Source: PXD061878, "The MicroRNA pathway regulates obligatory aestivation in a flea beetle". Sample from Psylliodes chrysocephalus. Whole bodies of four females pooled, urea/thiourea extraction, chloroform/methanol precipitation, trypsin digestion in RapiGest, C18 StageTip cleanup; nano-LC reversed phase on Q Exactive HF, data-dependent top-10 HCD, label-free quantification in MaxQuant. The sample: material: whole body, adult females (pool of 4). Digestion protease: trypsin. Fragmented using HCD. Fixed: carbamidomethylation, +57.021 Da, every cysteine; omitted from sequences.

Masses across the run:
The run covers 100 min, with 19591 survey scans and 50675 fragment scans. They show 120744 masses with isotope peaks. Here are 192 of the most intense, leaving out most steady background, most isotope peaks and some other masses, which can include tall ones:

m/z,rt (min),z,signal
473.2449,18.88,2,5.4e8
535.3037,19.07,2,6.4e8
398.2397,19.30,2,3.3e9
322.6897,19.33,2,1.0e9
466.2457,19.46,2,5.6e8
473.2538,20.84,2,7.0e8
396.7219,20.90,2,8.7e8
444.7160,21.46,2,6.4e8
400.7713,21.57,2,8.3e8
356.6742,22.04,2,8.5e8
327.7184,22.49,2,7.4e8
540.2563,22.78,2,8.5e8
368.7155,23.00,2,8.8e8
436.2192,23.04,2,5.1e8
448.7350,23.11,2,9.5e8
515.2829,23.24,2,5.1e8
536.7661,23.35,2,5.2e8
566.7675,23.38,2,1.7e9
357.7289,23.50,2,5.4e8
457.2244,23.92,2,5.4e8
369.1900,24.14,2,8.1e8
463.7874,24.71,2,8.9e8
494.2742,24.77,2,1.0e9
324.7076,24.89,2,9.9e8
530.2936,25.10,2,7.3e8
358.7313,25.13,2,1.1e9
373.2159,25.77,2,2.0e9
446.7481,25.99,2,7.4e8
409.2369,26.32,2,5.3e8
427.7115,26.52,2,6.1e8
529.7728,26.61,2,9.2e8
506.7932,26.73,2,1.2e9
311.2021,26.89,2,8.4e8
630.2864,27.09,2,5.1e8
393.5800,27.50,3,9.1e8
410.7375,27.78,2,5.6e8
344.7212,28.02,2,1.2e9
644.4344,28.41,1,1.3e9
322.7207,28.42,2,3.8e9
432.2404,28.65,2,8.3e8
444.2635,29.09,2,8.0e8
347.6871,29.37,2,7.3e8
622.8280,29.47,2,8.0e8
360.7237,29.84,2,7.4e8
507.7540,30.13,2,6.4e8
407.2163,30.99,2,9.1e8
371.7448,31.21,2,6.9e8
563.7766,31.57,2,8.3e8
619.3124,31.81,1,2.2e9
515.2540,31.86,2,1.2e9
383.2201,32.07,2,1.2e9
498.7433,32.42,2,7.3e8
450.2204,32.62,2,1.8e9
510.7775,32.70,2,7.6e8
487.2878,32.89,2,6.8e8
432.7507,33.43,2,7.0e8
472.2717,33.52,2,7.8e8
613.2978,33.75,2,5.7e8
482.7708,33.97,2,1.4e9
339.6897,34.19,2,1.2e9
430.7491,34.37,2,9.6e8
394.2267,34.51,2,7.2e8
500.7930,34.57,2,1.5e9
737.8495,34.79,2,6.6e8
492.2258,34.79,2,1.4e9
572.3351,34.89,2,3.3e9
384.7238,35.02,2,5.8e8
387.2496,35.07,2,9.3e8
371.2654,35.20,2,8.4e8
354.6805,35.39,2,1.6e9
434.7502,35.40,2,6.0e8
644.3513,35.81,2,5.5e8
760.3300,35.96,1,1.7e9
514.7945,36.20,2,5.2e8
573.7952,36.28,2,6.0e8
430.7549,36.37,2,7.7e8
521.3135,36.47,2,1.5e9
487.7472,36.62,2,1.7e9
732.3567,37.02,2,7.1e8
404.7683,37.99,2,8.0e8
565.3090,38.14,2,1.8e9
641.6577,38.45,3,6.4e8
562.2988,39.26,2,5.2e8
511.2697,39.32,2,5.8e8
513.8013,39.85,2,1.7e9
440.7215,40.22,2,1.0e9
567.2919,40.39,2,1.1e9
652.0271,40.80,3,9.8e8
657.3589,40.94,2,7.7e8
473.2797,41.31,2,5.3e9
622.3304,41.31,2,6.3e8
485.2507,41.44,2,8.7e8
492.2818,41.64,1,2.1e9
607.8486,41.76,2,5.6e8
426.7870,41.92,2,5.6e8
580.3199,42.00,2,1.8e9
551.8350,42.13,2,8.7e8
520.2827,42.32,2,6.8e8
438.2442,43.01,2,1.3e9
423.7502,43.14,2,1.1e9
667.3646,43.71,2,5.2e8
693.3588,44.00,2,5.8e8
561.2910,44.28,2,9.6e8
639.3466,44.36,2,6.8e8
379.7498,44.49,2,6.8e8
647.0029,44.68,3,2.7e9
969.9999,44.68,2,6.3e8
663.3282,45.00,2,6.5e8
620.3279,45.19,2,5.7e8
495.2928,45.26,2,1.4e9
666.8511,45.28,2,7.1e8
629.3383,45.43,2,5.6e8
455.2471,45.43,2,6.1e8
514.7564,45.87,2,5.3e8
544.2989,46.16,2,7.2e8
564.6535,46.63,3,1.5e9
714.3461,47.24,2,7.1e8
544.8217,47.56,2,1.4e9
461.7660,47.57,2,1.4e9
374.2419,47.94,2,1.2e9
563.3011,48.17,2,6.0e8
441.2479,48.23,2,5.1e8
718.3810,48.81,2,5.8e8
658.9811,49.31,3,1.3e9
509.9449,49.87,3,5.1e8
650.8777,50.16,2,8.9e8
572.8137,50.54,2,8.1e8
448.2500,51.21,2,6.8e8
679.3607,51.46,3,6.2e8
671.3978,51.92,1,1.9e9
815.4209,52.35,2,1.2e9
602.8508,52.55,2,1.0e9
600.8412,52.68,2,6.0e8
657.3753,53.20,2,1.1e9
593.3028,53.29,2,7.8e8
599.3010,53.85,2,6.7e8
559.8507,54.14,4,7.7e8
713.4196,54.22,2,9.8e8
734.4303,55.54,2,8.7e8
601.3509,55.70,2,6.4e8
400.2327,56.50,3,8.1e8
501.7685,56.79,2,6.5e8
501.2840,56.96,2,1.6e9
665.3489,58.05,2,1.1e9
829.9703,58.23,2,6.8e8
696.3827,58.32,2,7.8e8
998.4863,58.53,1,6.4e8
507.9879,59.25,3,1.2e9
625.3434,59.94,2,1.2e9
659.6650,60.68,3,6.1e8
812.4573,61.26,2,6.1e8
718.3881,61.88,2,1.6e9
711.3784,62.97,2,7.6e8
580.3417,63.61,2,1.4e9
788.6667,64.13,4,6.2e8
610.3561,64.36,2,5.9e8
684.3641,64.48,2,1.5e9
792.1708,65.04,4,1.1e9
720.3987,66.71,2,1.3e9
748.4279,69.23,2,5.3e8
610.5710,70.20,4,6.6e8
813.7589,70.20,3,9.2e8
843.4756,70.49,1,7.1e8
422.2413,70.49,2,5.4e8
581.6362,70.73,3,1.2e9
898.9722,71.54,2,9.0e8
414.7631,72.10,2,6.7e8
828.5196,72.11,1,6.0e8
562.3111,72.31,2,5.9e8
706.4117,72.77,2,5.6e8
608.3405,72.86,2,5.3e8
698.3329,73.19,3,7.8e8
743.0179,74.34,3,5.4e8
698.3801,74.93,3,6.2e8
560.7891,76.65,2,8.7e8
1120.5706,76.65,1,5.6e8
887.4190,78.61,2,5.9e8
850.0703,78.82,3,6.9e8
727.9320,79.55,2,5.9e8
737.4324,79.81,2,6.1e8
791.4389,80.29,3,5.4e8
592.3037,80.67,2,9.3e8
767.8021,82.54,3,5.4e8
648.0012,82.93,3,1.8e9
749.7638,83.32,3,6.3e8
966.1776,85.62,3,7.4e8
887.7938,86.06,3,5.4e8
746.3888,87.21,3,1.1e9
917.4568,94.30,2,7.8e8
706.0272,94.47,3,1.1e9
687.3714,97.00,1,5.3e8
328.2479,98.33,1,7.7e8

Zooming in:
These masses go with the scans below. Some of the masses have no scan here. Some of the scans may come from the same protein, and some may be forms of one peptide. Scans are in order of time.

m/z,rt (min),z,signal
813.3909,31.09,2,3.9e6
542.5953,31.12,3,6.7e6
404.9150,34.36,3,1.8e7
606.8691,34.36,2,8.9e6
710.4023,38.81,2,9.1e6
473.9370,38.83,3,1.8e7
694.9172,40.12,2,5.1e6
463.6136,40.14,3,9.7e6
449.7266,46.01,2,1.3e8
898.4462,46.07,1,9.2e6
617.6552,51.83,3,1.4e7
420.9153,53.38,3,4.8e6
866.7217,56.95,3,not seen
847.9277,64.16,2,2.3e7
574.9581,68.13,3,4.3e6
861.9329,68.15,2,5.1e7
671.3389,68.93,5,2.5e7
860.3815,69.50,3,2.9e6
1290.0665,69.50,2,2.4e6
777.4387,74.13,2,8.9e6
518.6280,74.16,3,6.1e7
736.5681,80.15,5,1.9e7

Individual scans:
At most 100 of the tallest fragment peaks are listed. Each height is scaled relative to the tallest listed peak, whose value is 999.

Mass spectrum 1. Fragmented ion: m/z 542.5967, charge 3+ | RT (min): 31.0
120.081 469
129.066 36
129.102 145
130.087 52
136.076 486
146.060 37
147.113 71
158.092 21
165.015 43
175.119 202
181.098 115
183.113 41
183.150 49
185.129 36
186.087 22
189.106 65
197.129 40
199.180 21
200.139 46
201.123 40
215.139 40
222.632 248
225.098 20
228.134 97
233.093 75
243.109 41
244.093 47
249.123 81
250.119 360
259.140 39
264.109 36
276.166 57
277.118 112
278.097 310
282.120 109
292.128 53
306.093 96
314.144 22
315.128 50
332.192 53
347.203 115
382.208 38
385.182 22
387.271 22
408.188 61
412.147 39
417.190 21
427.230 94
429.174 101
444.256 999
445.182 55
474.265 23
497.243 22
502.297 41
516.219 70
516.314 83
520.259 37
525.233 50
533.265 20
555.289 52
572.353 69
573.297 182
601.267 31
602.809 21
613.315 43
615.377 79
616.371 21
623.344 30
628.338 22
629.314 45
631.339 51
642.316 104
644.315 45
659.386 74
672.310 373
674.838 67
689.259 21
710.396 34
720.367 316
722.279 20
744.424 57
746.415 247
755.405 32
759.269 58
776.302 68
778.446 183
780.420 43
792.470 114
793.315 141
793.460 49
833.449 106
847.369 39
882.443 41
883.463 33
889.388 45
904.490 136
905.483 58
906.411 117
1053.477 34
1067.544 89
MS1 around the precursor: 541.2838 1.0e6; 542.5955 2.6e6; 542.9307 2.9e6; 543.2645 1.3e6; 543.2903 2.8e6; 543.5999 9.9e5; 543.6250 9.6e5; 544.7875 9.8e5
Fragment annotation: {"120.081": "Imm-F", "136.076": "Imm-Y", "158.092": "y1-NH3", "175.119": "y1", "185.129": "internal AI", "222.632": "y4++", "225.098": "internal SH", "249.123": "internal FE-CO", "250.119": "a2", "259.140": "y2-NH3", "264.109": "internal GSH-H2O", "276.166": "y2", "277.118": "internal FE", "282.120": "internal GSH", "347.203": "y3", "427.230": "y4-NH3", "444.256": "y4", "445.182": "internal YGSH", "555.289": "y5-H2O", "573.297": "y5", "602.809": "y10++", "674.838": "y12++", "720.367": "y6", "722.279": "b6", "776.302": "b7-NH3", "833.449": "y7", "889.388": "b8-NH3", "904.490": "y8", "906.411": "b8", "1053.477": "b9", "1067.544": "y9"}
Hits: {"NYGSHYAIFEPATR": 0.99}
Source protein: Isopropylmalate dehydrogenase-like domain-containing protein (PSYICH_LOCUS4458, A0A9P0CR28)

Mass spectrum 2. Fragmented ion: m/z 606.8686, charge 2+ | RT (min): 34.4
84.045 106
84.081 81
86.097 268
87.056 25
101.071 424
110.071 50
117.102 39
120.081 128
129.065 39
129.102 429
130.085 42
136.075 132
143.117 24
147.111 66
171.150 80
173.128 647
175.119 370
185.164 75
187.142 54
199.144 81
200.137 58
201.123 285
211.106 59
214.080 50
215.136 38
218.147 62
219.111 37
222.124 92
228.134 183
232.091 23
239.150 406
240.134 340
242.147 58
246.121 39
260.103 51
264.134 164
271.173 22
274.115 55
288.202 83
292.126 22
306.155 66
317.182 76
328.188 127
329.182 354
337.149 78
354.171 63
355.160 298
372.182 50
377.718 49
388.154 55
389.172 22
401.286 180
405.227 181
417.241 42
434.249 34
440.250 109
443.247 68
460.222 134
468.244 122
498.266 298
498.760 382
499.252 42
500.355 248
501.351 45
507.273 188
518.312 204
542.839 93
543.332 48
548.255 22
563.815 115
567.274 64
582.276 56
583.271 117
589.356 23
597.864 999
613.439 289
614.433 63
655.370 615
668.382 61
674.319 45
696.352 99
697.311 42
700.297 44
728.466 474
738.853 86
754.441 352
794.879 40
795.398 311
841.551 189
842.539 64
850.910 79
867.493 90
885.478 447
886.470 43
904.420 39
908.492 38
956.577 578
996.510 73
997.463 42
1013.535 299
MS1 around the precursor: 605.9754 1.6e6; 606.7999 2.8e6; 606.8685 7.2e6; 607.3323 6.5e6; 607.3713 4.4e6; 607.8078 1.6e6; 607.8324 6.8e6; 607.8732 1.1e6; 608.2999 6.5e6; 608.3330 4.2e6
Fragment annotation: {"84.045": "Imm-Q-NH3", "84.081": "Imm-K-NH3", "86.097": "Imm-L/I", "101.071": "a1", "175.119": "y1", "239.150": "b2-H2O", "240.134": "b2-NH3", "271.173": "y2-NH3", "288.202": "y2", "328.188": "internal DIV", "355.160": "b3-NH3", "401.286": "y3", "468.244": "b4-NH3", "500.355": "y4", "542.839": "y9++", "583.271": "b5-NH3", "597.864": "p-H2O++", "613.439": "y5", "696.352": "b6-NH3", "728.466": "y6", "841.551": "y7", "956.577": "y8"}
Hits: {"QKDIDIVIIR": 0.99}
Source protein: Isopropylmalate dehydrogenase-like domain-containing protein (PSYICH_LOCUS4458, A0A9P0CR28)
Probable co-eluting peptide: SLQMVHIVMR, charge 2, m/z 607.33; its peaks: b2 201.123, b3 329.182, y3 405.227, b4 460.222, y4 518.312, y5 655.370, y6 754.441, y7 885.478, y8 1013.535

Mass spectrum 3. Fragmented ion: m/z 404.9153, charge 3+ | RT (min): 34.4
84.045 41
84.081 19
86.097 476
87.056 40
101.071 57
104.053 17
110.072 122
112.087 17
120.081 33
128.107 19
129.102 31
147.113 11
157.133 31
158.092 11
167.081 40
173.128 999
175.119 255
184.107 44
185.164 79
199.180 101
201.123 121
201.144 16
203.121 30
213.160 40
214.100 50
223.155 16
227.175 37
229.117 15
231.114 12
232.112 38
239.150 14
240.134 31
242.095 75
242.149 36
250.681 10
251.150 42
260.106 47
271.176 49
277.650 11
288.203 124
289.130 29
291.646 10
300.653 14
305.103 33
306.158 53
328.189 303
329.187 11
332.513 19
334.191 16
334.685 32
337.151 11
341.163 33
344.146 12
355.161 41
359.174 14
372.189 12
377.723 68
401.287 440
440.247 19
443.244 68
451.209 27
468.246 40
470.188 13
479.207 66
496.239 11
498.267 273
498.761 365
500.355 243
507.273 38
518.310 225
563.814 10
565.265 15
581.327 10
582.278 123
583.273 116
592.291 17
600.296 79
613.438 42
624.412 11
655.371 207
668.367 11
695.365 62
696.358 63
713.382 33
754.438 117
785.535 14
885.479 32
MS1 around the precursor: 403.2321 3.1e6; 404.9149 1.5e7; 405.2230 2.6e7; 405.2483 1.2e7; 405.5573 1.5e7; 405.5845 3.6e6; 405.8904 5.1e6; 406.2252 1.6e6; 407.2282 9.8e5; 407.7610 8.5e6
Same neutral mass as scan 2, in a different charge state and at about the same time. The peaks in common include that scan's y1, y2, y3, y4 and y5.
Fragment annotation: {"84.045": "Imm-Q-NH3", "84.081": "Imm-K-NH3", "86.097": "Imm-L/I", "101.071": "a1", "112.087": "Imm-R-NH3", "120.081": "b2-H2O++", "158.092": "y1-NH3", "175.119": "y1", "239.150": "b2-H2O", "240.134": "b2-NH3", "250.681": "y4++", "271.176": "y2-NH3", "288.203": "y2", "291.646": "b5-H2O++", "300.653": "b5++", "328.189": "internal DIV", "344.146": "internal DID", "355.161": "b3-NH3", "372.189": "b3", "401.287": "y3", "468.246": "b4-NH3", "500.355": "y4", "583.273": "b5-NH3", "600.296": "b5", "613.438": "y5", "695.365": "b6-H2O", "696.358": "b6-NH3", "713.382": "b6"}
Hits: {"QKDIDIVIIR": 0.99}
Source protein: Isopropylmalate dehydrogenase-like domain-containing protein (PSYICH_LOCUS4458, A0A9P0CR28)
Probable co-eluting peptide: SLQMVHIVMR, charge 3, m/z 405.22; its peaks: b2 201.123, y2 306.158, y4 518.310, y5 655.371, y6 754.438, y7 885.479

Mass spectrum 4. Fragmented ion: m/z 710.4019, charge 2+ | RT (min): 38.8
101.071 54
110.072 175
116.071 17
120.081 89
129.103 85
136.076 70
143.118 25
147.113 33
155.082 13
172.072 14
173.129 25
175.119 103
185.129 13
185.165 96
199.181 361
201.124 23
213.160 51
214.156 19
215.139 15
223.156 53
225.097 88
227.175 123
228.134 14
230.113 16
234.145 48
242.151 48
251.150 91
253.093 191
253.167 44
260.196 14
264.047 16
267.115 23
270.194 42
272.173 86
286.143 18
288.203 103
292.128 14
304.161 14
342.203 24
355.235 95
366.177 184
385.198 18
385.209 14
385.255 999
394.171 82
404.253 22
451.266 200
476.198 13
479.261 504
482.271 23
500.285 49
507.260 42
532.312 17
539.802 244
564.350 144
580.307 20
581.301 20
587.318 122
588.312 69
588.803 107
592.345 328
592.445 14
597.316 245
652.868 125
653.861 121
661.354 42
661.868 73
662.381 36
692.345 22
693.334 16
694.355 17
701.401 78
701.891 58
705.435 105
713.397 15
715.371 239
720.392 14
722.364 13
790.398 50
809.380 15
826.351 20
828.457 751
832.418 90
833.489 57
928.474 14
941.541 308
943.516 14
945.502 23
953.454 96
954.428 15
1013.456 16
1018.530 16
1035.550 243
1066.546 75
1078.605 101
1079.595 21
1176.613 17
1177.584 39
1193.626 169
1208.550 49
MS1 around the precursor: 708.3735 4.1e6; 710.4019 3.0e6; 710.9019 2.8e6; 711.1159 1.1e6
Fragment annotation: {"101.071": "Imm-Q", "110.072": "Imm-H", "116.071": "y1", "199.181": "a2", "214.156": "internal LQ-CO", "223.156": "internal HI-CO", "225.097": "internal DH-CO", "227.175": "b2", "242.151": "internal LQ", "251.150": "internal HI", "253.093": "internal DH", "270.194": "internal IR", "272.173": "y2", "342.203": "b3", "355.235": "internal ILQ", "366.177": "internal IDH", "385.255": "y3", "451.266": "a4", "479.261": "b4", "482.271": "y4-H2O", "500.285": "y4", "539.802": "y9++", "564.350": "a5", "587.318": "y5", "588.312": "y10-H2O++", "588.803": "y10-NH3++", "592.345": "b5", "597.316": "y10++", "652.868": "b11++", "653.861": "y11++", "701.401": "p-H2O++", "701.891": "p-NH3++", "705.435": "b6", "715.371": "y6", "828.457": "y7", "833.489": "b7", "941.541": "y8", "1018.530": "b9-NH3", "1035.550": "b9", "1078.605": "y9", "1176.613": "y10-NH3", "1193.626": "y10"}
Hits: {"IIDHILQSDIRP": 0.99}
Source protein: Isopropylmalate dehydrogenase-like domain-containing protein (PSYICH_LOCUS4458, A0A9P0CR28)

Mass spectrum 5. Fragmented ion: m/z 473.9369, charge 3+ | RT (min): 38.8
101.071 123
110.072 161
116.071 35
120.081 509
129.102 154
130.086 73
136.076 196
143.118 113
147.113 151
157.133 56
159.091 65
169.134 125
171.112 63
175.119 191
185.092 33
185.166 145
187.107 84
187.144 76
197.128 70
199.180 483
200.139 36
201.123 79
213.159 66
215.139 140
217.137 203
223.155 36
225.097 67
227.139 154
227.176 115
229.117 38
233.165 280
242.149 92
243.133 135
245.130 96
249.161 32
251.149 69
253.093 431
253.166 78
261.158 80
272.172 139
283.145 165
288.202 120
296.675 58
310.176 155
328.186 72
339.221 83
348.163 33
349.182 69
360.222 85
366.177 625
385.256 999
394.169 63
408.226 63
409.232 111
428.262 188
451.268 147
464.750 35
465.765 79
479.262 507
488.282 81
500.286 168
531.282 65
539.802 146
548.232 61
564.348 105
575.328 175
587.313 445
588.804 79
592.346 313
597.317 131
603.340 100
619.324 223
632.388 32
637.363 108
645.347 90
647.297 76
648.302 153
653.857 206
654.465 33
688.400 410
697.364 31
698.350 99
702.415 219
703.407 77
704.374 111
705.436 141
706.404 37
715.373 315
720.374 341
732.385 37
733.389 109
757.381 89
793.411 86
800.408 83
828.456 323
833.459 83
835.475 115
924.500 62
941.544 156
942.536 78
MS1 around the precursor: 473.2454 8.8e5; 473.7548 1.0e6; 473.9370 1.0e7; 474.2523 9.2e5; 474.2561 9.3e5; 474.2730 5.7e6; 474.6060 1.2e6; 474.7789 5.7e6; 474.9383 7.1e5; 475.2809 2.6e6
The same neutral mass as scan 4, in a different charge state and at about the same time. The peaks in common include scan 4's y4, y5, y6, y7, y8, y9++, y10++ and y11++.
Fragment annotation: {"101.071": "Imm-Q", "110.072": "Imm-H", "116.071": "y1", "199.180": "a2", "227.176": "b2", "272.172": "y2", "296.675": "b5++", "349.182": "y6-H2O++", "366.177": "internal IDH", "385.256": "y3", "451.268": "a4", "479.262": "b4", "500.286": "y4", "539.802": "y9++", "564.348": "a5", "587.313": "y5", "588.804": "y10-NH3++", "592.346": "b5", "597.317": "y10++", "645.347": "y11-NH3++", "653.857": "y11++", "697.364": "y6-H2O", "698.350": "y6-NH3", "705.436": "b6", "715.373": "y6", "828.456": "y7", "941.544": "y8"}
Hits: {"IIDHILQSDIRP": 0.99}
Source protein: Isopropylmalate dehydrogenase-like domain-containing protein (PSYICH_LOCUS4458, A0A9P0CR28)

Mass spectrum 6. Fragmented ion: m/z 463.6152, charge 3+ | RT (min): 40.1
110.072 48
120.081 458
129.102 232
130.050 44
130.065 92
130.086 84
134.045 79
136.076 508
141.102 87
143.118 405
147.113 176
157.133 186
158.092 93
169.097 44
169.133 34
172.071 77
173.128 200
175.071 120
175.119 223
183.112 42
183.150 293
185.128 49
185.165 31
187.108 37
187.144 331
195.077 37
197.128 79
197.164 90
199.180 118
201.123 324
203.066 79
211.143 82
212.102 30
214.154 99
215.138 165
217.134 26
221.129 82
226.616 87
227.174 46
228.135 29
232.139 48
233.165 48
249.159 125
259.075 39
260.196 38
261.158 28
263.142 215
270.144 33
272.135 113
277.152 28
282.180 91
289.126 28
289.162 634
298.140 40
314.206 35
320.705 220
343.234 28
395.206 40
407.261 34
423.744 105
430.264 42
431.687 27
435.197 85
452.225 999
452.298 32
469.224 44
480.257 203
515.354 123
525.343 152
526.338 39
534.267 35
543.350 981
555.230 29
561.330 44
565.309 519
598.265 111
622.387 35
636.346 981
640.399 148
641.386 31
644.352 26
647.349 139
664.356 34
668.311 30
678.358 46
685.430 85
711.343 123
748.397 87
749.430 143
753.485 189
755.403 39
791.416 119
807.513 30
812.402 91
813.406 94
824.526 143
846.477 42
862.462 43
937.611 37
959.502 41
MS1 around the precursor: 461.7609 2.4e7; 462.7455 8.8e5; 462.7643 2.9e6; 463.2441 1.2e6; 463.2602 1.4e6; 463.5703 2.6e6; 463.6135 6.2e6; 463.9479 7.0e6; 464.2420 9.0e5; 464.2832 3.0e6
Fragment annotation: {"136.076": "Imm-Y", "157.133": "internal IA-CO", "158.092": "y1-NH3", "173.128": "internal SI-CO", "175.119": "y1", "183.112": "internal SI-H2O", "183.150": "internal IP-CO", "185.128": "internal IA", "187.144": "internal IT-CO", "197.128": "internal IT-H2O", "201.123": "internal SI", "211.143": "internal IP", "215.138": "internal IT", "226.616": "y4++", "232.139": "y2", "249.159": "internal LY-CO", "272.135": "y3-NH3", "277.152": "internal LY", "282.180": "internal PIA", "289.162": "y3", "320.705": "b6++", "343.234": "b3", "423.744": "y8++", "430.264": "b4", "435.197": "y4-NH3", "452.225": "y4", "515.354": "a5", "525.343": "b5-H2O", "543.350": "b5", "565.309": "y5", "622.387": "b6-H2O", "636.346": "y6", "640.399": "b6", "749.430": "y7", "753.485": "b7", "824.526": "b8", "846.477": "y8", "937.611": "b9"}
Hits: {"KITSIPIALYGGR": 0.99}
Source protein: Isopropylmalate dehydrogenase-like domain-containing protein (PSYICH_LOCUS4458, A0A9P0CR28)

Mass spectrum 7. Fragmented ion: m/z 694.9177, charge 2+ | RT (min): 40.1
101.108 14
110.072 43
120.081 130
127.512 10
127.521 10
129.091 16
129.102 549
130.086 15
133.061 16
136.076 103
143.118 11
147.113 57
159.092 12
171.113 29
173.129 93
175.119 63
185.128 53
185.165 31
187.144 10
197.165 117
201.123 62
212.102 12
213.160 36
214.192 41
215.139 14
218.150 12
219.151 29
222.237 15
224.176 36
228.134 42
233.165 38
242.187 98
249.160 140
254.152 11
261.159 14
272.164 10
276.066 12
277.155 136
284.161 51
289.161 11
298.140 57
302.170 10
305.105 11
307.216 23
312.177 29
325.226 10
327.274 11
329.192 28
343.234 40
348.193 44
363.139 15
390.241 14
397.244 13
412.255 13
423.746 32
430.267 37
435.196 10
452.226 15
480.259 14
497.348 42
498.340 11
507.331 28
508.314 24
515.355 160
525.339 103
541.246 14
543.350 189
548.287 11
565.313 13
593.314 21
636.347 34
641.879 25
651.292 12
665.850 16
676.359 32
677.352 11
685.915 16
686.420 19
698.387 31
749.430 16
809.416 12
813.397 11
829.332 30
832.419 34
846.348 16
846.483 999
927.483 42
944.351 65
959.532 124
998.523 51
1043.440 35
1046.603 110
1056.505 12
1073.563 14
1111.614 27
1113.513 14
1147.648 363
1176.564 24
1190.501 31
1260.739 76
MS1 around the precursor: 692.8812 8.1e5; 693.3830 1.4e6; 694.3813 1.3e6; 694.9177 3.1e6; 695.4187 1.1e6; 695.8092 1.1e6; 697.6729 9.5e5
Same neutral mass as scan 6, at another charge and at about the same time. Shared peaks include scan 6's y1, y3, y4, y5, y6, y7, y8 and y8++.
Fragment annotation: {"101.108": "a1", "136.076": "Imm-Y", "175.119": "y1", "185.128": "internal IA", "187.144": "internal IT-CO", "214.192": "a2", "215.139": "internal IT", "224.176": "b2-H2O", "242.187": "b2", "249.160": "internal LY-CO", "277.155": "internal LY", "284.161": "internal ITS-H2O", "289.161": "y3", "302.170": "internal ITS", "325.226": "b3-H2O", "343.234": "b3", "412.255": "b4-H2O", "423.746": "y8++", "430.267": "b4", "435.196": "y4-NH3", "452.226": "y4", "515.355": "a5", "525.339": "b5-H2O", "543.350": "b5", "548.287": "y5-NH3", "565.313": "y5", "636.347": "y6", "685.915": "p-H2O++", "686.420": "p-H2O++ M+1", "749.430": "y7", "846.483": "y8", "1046.603": "y10", "1147.648": "y11", "1260.739": "y12"}
Hits: {"KITSIPIALYGGR": 0.99}
Source protein: Isopropylmalate dehydrogenase-like domain-containing protein (PSYICH_LOCUS4458, A0A9P0CR28)
Probable co-eluting peptide: SLFVDCQSCFK, charge 2, m/z 695.81; its peaks: y1 147.113, b2 201.123, b3 348.193, y4 541.246, y6 829.332, y9 1190.501

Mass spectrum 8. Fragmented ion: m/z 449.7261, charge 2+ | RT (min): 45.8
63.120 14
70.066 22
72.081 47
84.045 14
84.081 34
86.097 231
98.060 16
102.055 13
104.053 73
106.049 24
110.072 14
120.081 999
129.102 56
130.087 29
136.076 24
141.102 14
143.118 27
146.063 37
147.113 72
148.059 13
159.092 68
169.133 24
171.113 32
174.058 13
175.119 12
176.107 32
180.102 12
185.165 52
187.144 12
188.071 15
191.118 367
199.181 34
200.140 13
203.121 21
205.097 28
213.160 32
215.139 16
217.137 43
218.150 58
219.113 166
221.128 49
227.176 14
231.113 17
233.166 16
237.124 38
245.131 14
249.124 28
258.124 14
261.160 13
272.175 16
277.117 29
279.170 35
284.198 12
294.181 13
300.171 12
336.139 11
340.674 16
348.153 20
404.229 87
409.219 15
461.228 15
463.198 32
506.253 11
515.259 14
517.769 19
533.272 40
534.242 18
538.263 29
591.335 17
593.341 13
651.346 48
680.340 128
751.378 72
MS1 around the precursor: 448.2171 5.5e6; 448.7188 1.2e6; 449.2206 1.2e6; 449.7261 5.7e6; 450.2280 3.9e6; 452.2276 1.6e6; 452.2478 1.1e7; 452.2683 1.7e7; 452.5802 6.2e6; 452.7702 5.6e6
Fragment annotation: {"84.045": "Imm-E-H2O", "84.081": "Imm-K-NH3", "102.055": "Imm-E", "120.081": "Imm-F", "129.102": "y1-H2O", "130.087": "y1-NH3", "147.113": "y1", "159.092": "Imm-W", "191.118": "a2", "200.140": "y2-H2O", "218.150": "y2", "219.113": "b2", "249.124": "internal FE-CO", "258.124": "internal WA", "277.117": "internal FE", "340.674": "y5++", "348.153": "internal AFE", "404.229": "y3", "463.198": "internal FEW", "515.259": "y4-H2O", "533.272": "y4", "680.340": "y5", "751.378": "y6"}
Hits: {"FAFEWAK": 0.99}
Source protein: Isopropylmalate dehydrogenase-like domain-containing protein (PSYICH_LOCUS4458, A0A9P0CR28)

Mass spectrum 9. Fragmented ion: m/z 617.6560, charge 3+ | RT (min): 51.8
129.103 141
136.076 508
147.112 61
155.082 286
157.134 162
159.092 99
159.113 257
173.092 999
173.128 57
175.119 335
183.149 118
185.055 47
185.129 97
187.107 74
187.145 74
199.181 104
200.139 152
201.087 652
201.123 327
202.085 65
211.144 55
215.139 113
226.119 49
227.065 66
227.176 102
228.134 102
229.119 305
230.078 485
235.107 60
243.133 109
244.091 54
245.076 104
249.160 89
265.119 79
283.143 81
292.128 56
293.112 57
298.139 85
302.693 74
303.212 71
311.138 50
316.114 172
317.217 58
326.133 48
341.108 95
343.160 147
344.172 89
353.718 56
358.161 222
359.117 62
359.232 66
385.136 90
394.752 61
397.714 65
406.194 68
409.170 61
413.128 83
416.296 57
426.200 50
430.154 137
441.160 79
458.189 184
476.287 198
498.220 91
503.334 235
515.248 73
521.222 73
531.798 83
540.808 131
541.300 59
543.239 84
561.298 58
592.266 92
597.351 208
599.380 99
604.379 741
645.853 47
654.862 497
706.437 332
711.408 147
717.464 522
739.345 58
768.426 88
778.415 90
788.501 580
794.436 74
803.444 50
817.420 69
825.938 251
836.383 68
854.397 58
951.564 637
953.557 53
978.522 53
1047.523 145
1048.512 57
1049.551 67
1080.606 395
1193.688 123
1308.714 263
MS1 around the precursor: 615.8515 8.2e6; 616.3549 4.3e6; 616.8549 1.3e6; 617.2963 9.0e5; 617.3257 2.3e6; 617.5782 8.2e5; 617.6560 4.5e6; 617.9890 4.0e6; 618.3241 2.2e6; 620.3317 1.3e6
Fragment annotation: {"136.076": "Imm-Y", "157.134": "internal AI-CO", "173.092": "a2", "173.128": "internal SI-CO", "175.119": "y1", "185.129": "internal AI", "187.145": "internal IT-CO", "200.139": "y3-NH3++", "201.087": "b2", "201.123": "internal SI", "215.139": "internal IT", "227.065": "internal ED-H2O", "228.134": "internal NI", "229.119": "internal ID", "230.078": "internal DN", "235.107": "internal YA", "243.133": "internal LE", "245.076": "internal ED", "265.119": "internal EY-CO", "293.112": "internal EY", "302.693": "y5++", "303.212": "y2", "316.114": "b3", "343.160": "internal DNI", "358.161": "internal DLE", "359.232": "y6++", "394.752": "y7++", "406.194": "internal LEY", "413.128": "b4-NH3", "416.296": "y3", "430.154": "b4", "458.189": "internal DNID", "476.287": "y8++", "503.334": "y4", "515.248": "a5", "521.222": "internal DLEY", "531.798": "y9-H2O++", "540.808": "y9++", "543.239": "b5", "597.351": "y10++", "604.379": "y5", "645.853": "y11-H2O++", "654.862": "y11++", "711.408": "y12++", "717.464": "y6", "768.426": "y13++", "788.501": "y7", "817.420": "y14-NH3++", "825.938": "y14++", "951.564": "y8", "1080.606": "y9", "1193.688": "y10", "1308.714": "y11"}
Hits: {"AEDNIDLEYAITSIKR": 0.99}
Source protein: Isopropylmalate dehydrogenase-like domain-containing protein (PSYICH_LOCUS4458, A0A9P0CR28)

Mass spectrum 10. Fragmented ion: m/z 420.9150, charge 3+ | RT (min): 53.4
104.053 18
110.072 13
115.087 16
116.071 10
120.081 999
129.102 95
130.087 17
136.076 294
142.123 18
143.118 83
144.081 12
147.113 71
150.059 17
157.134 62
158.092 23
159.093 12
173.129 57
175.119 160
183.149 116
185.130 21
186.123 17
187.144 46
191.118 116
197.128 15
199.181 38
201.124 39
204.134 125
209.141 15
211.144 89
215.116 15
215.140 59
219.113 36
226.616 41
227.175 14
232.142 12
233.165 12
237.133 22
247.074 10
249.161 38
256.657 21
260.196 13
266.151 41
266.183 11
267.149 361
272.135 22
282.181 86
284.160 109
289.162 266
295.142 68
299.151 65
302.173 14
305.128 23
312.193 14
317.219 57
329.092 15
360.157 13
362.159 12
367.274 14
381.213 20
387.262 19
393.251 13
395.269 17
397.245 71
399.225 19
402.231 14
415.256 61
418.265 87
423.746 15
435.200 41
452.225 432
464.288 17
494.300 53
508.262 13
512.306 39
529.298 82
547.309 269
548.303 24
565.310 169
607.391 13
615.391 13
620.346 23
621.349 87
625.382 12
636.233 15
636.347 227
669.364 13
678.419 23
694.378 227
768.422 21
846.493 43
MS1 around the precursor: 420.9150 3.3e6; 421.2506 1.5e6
Relative to scan 7, the neutral mass is about 128.10 Da lighter. The peaks in common include that scan's y1, y3, y4, y5, y6, y8 and y8++. Shifted by that mass: scan 7's b3 to 215.140 (b2 here), b4 to 302.173 (b3 here), b5 to 415.256 (b4 here).
Fragment annotation: {"136.076": "Imm-Y", "158.092": "y1-NH3", "175.119": "y1", "187.144": "a2", "197.128": "b2-H2O", "215.116": "y2-NH3", "215.140": "b2", "226.616": "y4++", "232.142": "y2", "272.135": "y3-NH3", "282.181": "internal PIA", "284.160": "b3-H2O", "289.162": "y3", "302.173": "b3", "387.262": "a4", "395.269": "internal IPIA", "397.245": "b4-H2O", "399.225": "internal TSIP", "415.256": "b4", "423.746": "y8++", "435.200": "y4-NH3", "452.225": "y4", "494.300": "b5-H2O", "512.306": "b5", "565.310": "y5", "636.347": "y6", "678.419": "b7-H2O", "846.493": "y8"}
Hits: {"ITSIPIALYGGR": 0.99}
Source protein: Isopropylmalate dehydrogenase-like domain-containing protein (PSYICH_LOCUS4458, A0A9P0CR28)

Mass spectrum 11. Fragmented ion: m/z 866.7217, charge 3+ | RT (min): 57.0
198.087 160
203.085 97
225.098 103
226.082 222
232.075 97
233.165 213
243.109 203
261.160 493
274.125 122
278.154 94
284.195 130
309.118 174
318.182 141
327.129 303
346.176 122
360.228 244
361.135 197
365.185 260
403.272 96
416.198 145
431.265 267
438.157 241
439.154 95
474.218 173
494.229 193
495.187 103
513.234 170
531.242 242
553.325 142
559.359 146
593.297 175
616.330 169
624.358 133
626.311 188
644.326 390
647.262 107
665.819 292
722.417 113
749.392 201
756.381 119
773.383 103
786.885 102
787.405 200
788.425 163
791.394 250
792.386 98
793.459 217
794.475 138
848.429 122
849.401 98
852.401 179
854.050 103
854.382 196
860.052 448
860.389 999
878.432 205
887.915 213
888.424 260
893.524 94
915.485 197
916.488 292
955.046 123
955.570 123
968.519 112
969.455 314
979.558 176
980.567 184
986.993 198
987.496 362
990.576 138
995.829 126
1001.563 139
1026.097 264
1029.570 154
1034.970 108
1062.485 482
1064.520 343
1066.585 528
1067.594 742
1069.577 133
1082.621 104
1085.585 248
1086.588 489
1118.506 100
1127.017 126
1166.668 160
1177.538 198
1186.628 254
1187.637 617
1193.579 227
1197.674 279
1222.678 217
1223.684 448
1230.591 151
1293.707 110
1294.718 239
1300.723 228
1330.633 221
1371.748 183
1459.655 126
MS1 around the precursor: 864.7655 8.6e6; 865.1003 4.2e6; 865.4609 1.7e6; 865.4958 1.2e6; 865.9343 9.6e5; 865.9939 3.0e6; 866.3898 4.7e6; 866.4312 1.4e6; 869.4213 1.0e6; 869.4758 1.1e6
Fragment annotation: {"225.098": "b2-H2O", "226.082": "b2-NH3", "243.109": "b2", "278.154": "y2", "327.129": "b3-NH3", "365.185": "y3", "494.229": "y4", "593.297": "y5", "665.819": "y12++", "749.392": "y7", "786.885": "y14++", "852.401": "y15++", "860.052": "p-H2O+++", "860.389": "p-NH3+++", "878.432": "y8", "887.915": "y16++", "888.424": "y16++ M+1", "969.455": "y17++", "1062.485": "y19++", "1064.520": "y10", "1118.506": "y20-NH3++", "1127.017": "y20++", "1177.538": "y21++", "1193.579": "y11", "1330.633": "y12"}
Hits: {"QNTEGEYAMLEHESVEGVVESMK at M+2": 0.95}
Source protein: Isopropylmalate dehydrogenase-like domain-containing protein (PSYICH_LOCUS4458, A0A9P0CR28)

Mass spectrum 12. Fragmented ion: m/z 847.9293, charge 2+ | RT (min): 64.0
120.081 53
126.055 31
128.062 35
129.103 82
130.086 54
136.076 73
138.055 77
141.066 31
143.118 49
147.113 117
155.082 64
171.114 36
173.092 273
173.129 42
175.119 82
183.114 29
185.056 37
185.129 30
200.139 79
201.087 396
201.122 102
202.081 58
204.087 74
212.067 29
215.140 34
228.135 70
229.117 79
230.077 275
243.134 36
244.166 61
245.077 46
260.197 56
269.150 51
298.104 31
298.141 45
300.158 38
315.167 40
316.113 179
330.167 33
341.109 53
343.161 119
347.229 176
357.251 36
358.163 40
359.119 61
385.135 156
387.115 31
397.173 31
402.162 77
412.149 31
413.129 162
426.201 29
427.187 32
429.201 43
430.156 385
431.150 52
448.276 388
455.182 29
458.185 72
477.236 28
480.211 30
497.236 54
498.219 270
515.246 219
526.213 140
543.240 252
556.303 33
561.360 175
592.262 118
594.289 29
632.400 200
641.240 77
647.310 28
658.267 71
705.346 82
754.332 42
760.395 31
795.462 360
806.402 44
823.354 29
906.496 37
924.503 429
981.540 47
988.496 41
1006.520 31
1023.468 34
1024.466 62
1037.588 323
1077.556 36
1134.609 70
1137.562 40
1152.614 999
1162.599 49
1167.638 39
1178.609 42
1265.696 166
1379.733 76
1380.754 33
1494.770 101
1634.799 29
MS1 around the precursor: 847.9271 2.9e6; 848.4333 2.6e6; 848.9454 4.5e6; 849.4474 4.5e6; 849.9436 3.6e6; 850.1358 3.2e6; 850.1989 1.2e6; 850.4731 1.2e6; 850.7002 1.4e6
Compared with scan 9, the neutral mass is about 156.10 Da lighter. Shared peaks include that scan's b2, b3, b4 and b5. Moved by the same mass: scan 9's y2 to 147.113 (y1 here), y3 to 260.197 (y2 here), y4 to 347.229 (y3 here), y5 to 448.276 (y4 here), y6 to 561.360 (y5 here).
Fragment annotation: {"129.103": "y1-H2O", "130.086": "y1-NH3", "136.076": "Imm-Y", "147.113": "y1", "173.092": "a2", "173.129": "internal SI-CO", "183.114": "internal SI-H2O", "185.129": "internal AI", "200.139": "internal NI-CO", "201.087": "b2", "201.122": "internal SI", "202.081": "internal DN-CO", "215.140": "internal IT", "228.135": "internal NI", "229.117": "internal ID", "230.077": "internal DN", "243.134": "internal LE", "245.077": "internal ED", "260.197": "y2", "298.104": "b3-H2O", "316.113": "b3", "341.109": "internal EDN-H2O", "343.161": "internal DNI", "347.229": "y3", "358.163": "internal DLE", "359.119": "internal EDN", "402.162": "a4", "412.149": "b4-H2O", "413.129": "b4-NH3", "430.156": "b4", "448.276": "y4", "458.185": "internal DNID", "477.236": "internal LEYA", "515.246": "a5", "526.213": "b5-NH3", "543.240": "b5", "561.360": "y5", "632.400": "y6", "641.240": "b6-NH3", "658.267": "b6", "754.332": "b7-NH3", "795.462": "y7", "906.496": "y8-H2O", "924.503": "y8", "1037.588": "y9", "1134.609": "y10-H2O", "1152.614": "y10", "1265.696": "y11", "1379.733": "y12", "1494.770": "y13"}
Hits: {"AEDNIDLEYAITSIK": 0.99}
Source protein: Isopropylmalate dehydrogenase-like domain-containing protein (PSYICH_LOCUS4458, A0A9P0CR28)

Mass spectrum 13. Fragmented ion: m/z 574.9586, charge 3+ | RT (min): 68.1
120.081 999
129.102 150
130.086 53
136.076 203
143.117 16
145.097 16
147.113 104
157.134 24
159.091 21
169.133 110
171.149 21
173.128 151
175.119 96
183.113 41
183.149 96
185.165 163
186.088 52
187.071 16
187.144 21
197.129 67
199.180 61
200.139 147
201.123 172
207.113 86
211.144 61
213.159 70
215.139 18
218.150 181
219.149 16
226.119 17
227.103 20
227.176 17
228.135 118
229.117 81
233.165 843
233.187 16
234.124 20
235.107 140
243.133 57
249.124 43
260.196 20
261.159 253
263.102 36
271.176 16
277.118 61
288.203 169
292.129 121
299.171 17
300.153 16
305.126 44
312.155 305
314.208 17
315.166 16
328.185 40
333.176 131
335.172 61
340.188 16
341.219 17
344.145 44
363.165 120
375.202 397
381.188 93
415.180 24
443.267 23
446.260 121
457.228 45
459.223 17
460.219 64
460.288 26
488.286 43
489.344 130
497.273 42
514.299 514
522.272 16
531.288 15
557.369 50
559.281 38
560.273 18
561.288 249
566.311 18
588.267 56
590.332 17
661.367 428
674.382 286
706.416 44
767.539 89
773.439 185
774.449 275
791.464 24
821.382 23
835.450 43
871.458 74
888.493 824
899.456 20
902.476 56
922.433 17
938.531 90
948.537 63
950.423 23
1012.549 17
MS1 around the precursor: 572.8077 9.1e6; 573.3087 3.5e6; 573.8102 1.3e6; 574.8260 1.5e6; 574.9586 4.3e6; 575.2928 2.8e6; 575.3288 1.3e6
Fragment annotation: {"120.081": "Imm-F", "129.102": "y1-H2O", "130.086": "y1-NH3", "136.076": "Imm-Y", "147.113": "y1", "200.139": "y2-H2O", "201.123": "y2-NH3", "207.113": "a2", "218.150": "y2", "226.119": "internal GAP", "235.107": "b2", "292.129": "b3", "300.153": "internal IDA", "312.155": "internal PVD", "315.166": "y3-H2O", "328.185": "internal VID", "333.176": "y3", "335.172": "a4", "344.145": "internal DID", "363.165": "b4", "415.180": "internal DIDA", "446.260": "y4", "457.228": "internal EVID", "459.223": "internal PVDF", "460.219": "b5", "531.288": "a6", "559.281": "b6", "561.288": "y5", "588.267": "internal PVDFE", "773.439": "y7", "821.382": "b8", "902.476": "y8", "922.433": "a9", "950.423": "b9"}
Hits: {"YAGAPVDFEVIDIDAK": 0.99}
Source protein: Isopropylmalate dehydrogenase-like domain-containing protein (PSYICH_LOCUS4458, A0A9P0CR28)
Probable co-eluting peptide: FINLFPEIR, charge 2, m/z 574.83; its peaks: y1 175.119, b2 261.159, y2 288.203, b3 375.202, b4 488.286, y4 514.299, y5 661.367, y6 774.449, y7 888.493

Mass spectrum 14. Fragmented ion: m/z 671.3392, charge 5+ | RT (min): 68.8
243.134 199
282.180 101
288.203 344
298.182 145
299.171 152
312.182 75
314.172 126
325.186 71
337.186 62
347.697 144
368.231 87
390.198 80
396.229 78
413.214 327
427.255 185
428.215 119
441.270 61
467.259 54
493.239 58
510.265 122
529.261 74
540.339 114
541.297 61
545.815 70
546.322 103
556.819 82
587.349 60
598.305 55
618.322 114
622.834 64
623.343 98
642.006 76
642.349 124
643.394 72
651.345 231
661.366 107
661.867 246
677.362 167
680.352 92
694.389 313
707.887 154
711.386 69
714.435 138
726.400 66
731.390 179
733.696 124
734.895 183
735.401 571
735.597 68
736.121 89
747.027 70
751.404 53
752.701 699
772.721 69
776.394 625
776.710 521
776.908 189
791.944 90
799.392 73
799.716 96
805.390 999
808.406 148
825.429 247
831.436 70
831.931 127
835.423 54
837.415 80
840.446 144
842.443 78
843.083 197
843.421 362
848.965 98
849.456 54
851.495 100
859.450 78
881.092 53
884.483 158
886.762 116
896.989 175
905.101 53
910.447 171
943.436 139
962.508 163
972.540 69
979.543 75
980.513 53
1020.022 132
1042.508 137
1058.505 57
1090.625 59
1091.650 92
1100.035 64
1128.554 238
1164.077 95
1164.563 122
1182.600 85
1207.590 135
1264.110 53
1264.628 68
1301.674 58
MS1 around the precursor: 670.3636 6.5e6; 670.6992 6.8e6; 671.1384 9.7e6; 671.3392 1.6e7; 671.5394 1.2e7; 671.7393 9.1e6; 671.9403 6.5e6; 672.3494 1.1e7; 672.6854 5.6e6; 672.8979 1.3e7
Fragment annotation: {"282.180": "internal PIA", "299.171": "b3", "325.186": "internal NPI", "413.214": "b4", "493.239": "b5-NH3", "510.265": "b5", "622.834": "y10++", "623.343": "b6", "642.006": "y16+++", "643.394": "y5", "651.345": "y11++", "677.362": "b7-NH3", "680.352": "y17+++", "694.389": "b7", "707.887": "y12++", "714.435": "y6", "733.696": "y18+++", "752.701": "y19+++", "805.390": "y21+++", "808.406": "b8-NH3", "825.429": "b8", "831.931": "y14-NH3++", "840.446": "y14++", "843.083": "y22+++", "843.421": "y22+++ M+1", "851.495": "y7", "886.762": "y23+++", "896.989": "y15++", "910.447": "y24+++", "962.508": "y16++", "979.543": "y8", "1020.022": "y17++", "1100.035": "y18++", "1128.554": "y19++", "1164.077": "y20++", "1207.590": "y21++", "1264.110": "y22++", "1301.674": "y11"}
Hits: {"NIANPIAMLSAGCDMLQHLGHQQHANLIQR at M+1": 0.99}
Source protein: Isopropylmalate dehydrogenase-like domain-containing protein (PSYICH_LOCUS4458, A0A9P0CR28)

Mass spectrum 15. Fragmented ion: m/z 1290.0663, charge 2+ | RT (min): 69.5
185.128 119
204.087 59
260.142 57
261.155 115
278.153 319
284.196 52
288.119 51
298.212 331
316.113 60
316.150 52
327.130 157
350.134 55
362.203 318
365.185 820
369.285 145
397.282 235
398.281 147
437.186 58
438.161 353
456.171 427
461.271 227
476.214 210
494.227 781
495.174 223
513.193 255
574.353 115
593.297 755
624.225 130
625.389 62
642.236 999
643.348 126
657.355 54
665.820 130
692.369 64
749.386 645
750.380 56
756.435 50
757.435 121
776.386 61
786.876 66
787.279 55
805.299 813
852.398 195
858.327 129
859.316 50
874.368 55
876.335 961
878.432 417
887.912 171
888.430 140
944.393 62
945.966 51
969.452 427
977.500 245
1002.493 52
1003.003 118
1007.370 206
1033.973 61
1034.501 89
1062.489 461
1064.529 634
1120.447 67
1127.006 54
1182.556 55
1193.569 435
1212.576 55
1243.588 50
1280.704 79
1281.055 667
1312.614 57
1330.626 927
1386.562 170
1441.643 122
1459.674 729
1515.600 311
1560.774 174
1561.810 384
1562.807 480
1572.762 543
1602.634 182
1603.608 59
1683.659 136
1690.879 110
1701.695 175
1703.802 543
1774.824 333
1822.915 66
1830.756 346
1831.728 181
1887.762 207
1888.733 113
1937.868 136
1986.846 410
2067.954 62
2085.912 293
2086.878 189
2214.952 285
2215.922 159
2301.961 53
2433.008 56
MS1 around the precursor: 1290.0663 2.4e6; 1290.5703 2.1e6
Fragment annotation: {"260.142": "y2-H2O", "278.153": "y2", "288.119": "internal TEG", "316.113": "internal EGE", "316.150": "internal ESV", "327.130": "b3", "350.134": "internal GEY", "365.185": "y3", "438.161": "b4-H2O", "456.171": "b4", "476.214": "y4-H2O", "494.227": "y4", "495.174": "b5-H2O", "513.193": "b5", "593.297": "y5", "624.225": "b6-H2O", "642.236": "b6", "665.820": "y12++", "692.369": "y6", "749.386": "y7", "786.876": "y14++", "787.279": "b7-H2O", "805.299": "b7", "852.398": "y15++", "858.327": "b8-H2O", "859.316": "b8-NH3", "876.335": "b8", "878.432": "y8", "887.912": "y16++", "944.393": "b17++", "969.452": "y17++", "977.500": "y9", "1007.370": "b9", "1033.973": "y18++", "1062.489": "y19++", "1064.529": "y10", "1120.447": "b10", "1127.006": "y20++", "1193.569": "y11", "1281.055": "p-H2O++", "1312.614": "y12-H2O", "1330.626": "y12", "1386.562": "b12", "1441.643": "y13-H2O", "1459.674": "y13", "1515.600": "b13", "1572.762": "y14", "1602.634": "b14", "1701.695": "b15", "1703.802": "y15", "1774.824": "y16", "1830.756": "b16", "1887.762": "b17", "1937.868": "y17", "1986.846": "b18", "2085.912": "b19", "2214.952": "b20", "2301.961": "b21", "2433.008": "b22"}
Hits: {"[Gln->pyro-Glu]-QNTEGEYAMLEHESVEGVVESMK": 0.99}
Source protein: Isopropylmalate dehydrogenase-like domain-containing protein (PSYICH_LOCUS4458, A0A9P0CR28)

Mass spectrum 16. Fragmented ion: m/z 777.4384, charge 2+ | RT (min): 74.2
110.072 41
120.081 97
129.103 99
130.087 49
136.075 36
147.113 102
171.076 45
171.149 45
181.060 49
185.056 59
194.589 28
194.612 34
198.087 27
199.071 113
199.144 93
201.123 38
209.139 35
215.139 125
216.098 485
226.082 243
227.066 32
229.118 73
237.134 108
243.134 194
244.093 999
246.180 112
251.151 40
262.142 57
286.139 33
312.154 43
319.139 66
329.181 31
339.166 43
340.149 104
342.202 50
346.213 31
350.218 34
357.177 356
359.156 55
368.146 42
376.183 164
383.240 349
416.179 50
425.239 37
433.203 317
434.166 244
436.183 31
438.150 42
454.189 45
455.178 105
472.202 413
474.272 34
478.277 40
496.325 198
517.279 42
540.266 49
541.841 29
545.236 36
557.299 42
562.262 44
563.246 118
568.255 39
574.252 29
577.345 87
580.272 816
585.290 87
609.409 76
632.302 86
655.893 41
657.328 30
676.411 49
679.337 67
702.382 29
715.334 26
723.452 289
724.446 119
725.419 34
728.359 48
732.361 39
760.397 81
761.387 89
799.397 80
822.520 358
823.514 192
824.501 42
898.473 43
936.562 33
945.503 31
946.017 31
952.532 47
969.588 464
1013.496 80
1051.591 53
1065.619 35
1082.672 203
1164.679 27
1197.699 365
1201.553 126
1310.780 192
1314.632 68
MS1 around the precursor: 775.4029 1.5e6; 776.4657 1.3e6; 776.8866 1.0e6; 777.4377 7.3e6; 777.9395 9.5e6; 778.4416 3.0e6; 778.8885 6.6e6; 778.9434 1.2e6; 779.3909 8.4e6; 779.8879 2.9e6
Fragment annotation: {"110.072": "Imm-H", "120.081": "Imm-F", "129.103": "y1-H2O", "130.087": "y1-NH3", "147.113": "y1", "201.123": "internal LD-CO", "209.139": "internal HV-CO", "215.139": "internal EL-CO", "216.098": "a2", "226.082": "b2-H2O", "227.066": "b2-NH3", "229.118": "internal LD", "237.134": "internal HV", "243.134": "internal EL", "244.093": "b2", "246.180": "y2", "251.151": "internal LH", "329.181": "a3", "339.166": "b3-H2O", "340.149": "b3-NH3", "342.202": "internal LDL", "350.218": "internal LHV", "357.177": "b3", "383.240": "y3", "454.189": "b4-H2O", "455.178": "b4-NH3", "472.202": "b4", "474.272": "internal LFVN", "478.277": "internal NILH", "496.325": "y4", "541.841": "y9++", "568.255": "b5-NH3", "585.290": "b5", "609.409": "y5", "655.893": "y11++", "715.334": "b6-NH3", "723.452": "y6", "732.361": "b6", "822.520": "y7", "969.588": "y8", "1082.672": "y9", "1197.699": "y10", "1310.780": "y11"}
Hits: {"NELDLFVNILHVK": 0.99}
Source protein: Isopropylmalate dehydrogenase-like domain-containing protein (PSYICH_LOCUS4458, A0A9P0CR28)

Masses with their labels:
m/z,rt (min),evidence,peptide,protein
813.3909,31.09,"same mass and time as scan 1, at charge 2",NYGSHYAIFEPATR,Isopropylmalate dehydrogenase-like domain-containing protein (A0A9P0CR28)
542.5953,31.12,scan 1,NYGSHYAIFEPATR,Isopropylmalate dehydrogenase-like domain-containing protein (A0A9P0CR28)
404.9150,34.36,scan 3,QKDIDIVIIR,Isopropylmalate dehydrogenase-like domain-containing protein (A0A9P0CR28)
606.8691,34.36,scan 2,QKDIDIVIIR,Isopropylmalate dehydrogenase-like domain-containing protein (A0A9P0CR28)
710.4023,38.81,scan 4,IIDHILQSDIRP,Isopropylmalate dehydrogenase-like domain-containing protein (A0A9P0CR28)
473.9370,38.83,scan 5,IIDHILQSDIRP,Isopropylmalate dehydrogenase-like domain-containing protein (A0A9P0CR28)
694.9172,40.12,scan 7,KITSIPIALYGGR,Isopropylmalate dehydrogenase-like domain-containing protein (A0A9P0CR28)
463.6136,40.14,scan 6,KITSIPIALYGGR,Isopropylmalate dehydrogenase-like domain-containing protein (A0A9P0CR28)
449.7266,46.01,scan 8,FAFEWAK,Isopropylmalate dehydrogenase-like domain-containing protein (A0A9P0CR28)
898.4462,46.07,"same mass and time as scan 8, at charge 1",FAFEWAK,Isopropylmalate dehydrogenase-like domain-containing protein (A0A9P0CR28)
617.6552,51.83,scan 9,AEDNIDLEYAITSIKR,Isopropylmalate dehydrogenase-like domain-containing protein (A0A9P0CR28)
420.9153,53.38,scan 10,ITSIPIALYGGR,Isopropylmalate dehydrogenase-like domain-containing protein (A0A9P0CR28)
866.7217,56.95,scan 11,QNTEGEYAMLEHESVEGVVESMK at M+2,Isopropylmalate dehydrogenase-like domain-containing protein (A0A9P0CR28)
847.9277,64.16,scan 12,AEDNIDLEYAITSIK,Isopropylmalate dehydrogenase-like domain-containing protein (A0A9P0CR28)
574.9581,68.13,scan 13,YAGAPVDFEVIDIDAK,Isopropylmalate dehydrogenase-like domain-containing protein (A0A9P0CR28)
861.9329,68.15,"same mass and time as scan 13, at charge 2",YAGAPVDFEVIDIDAK,Isopropylmalate dehydrogenase-like domain-containing protein (A0A9P0CR28)
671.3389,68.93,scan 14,NIANPIAMLSAGCDMLQHLGHQQHANLIQR at M+1,Isopropylmalate dehydrogenase-like domain-containing protein (A0A9P0CR28)
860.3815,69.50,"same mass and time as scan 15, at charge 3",[Gln->pyro-Glu]-QNTEGEYAMLEHESVEGVVESMK,Isopropylmalate dehydrogenase-like domain-containing protein (A0A9P0CR28)
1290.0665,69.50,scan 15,[Gln->pyro-Glu]-QNTEGEYAMLEHESVEGVVESMK,Isopropylmalate dehydrogenase-like domain-containing protein (A0A9P0CR28)
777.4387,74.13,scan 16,NELDLFVNILHVK,Isopropylmalate dehydrogenase-like domain-containing protein (A0A9P0CR28)
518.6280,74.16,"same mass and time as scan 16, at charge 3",NELDLFVNILHVK,Isopropylmalate dehydrogenase-like domain-containing protein (A0A9P0CR28)
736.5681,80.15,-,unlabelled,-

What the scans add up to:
- Scans 1, 2, 3, 4, 5, 6, 7, 8, 9, 10, 11, 12, 13, 14, 15 and 16: 12 peptides of Isopropylmalate dehydrogenase-like domain-containing protein (PSYICH_LOCUS4458, A0A9P0CR28). These scans cover residues 38-50, 75-106, 133-145, 154-186, 199-205, 294-307, 317-346 and 375-386 of its 386 residues.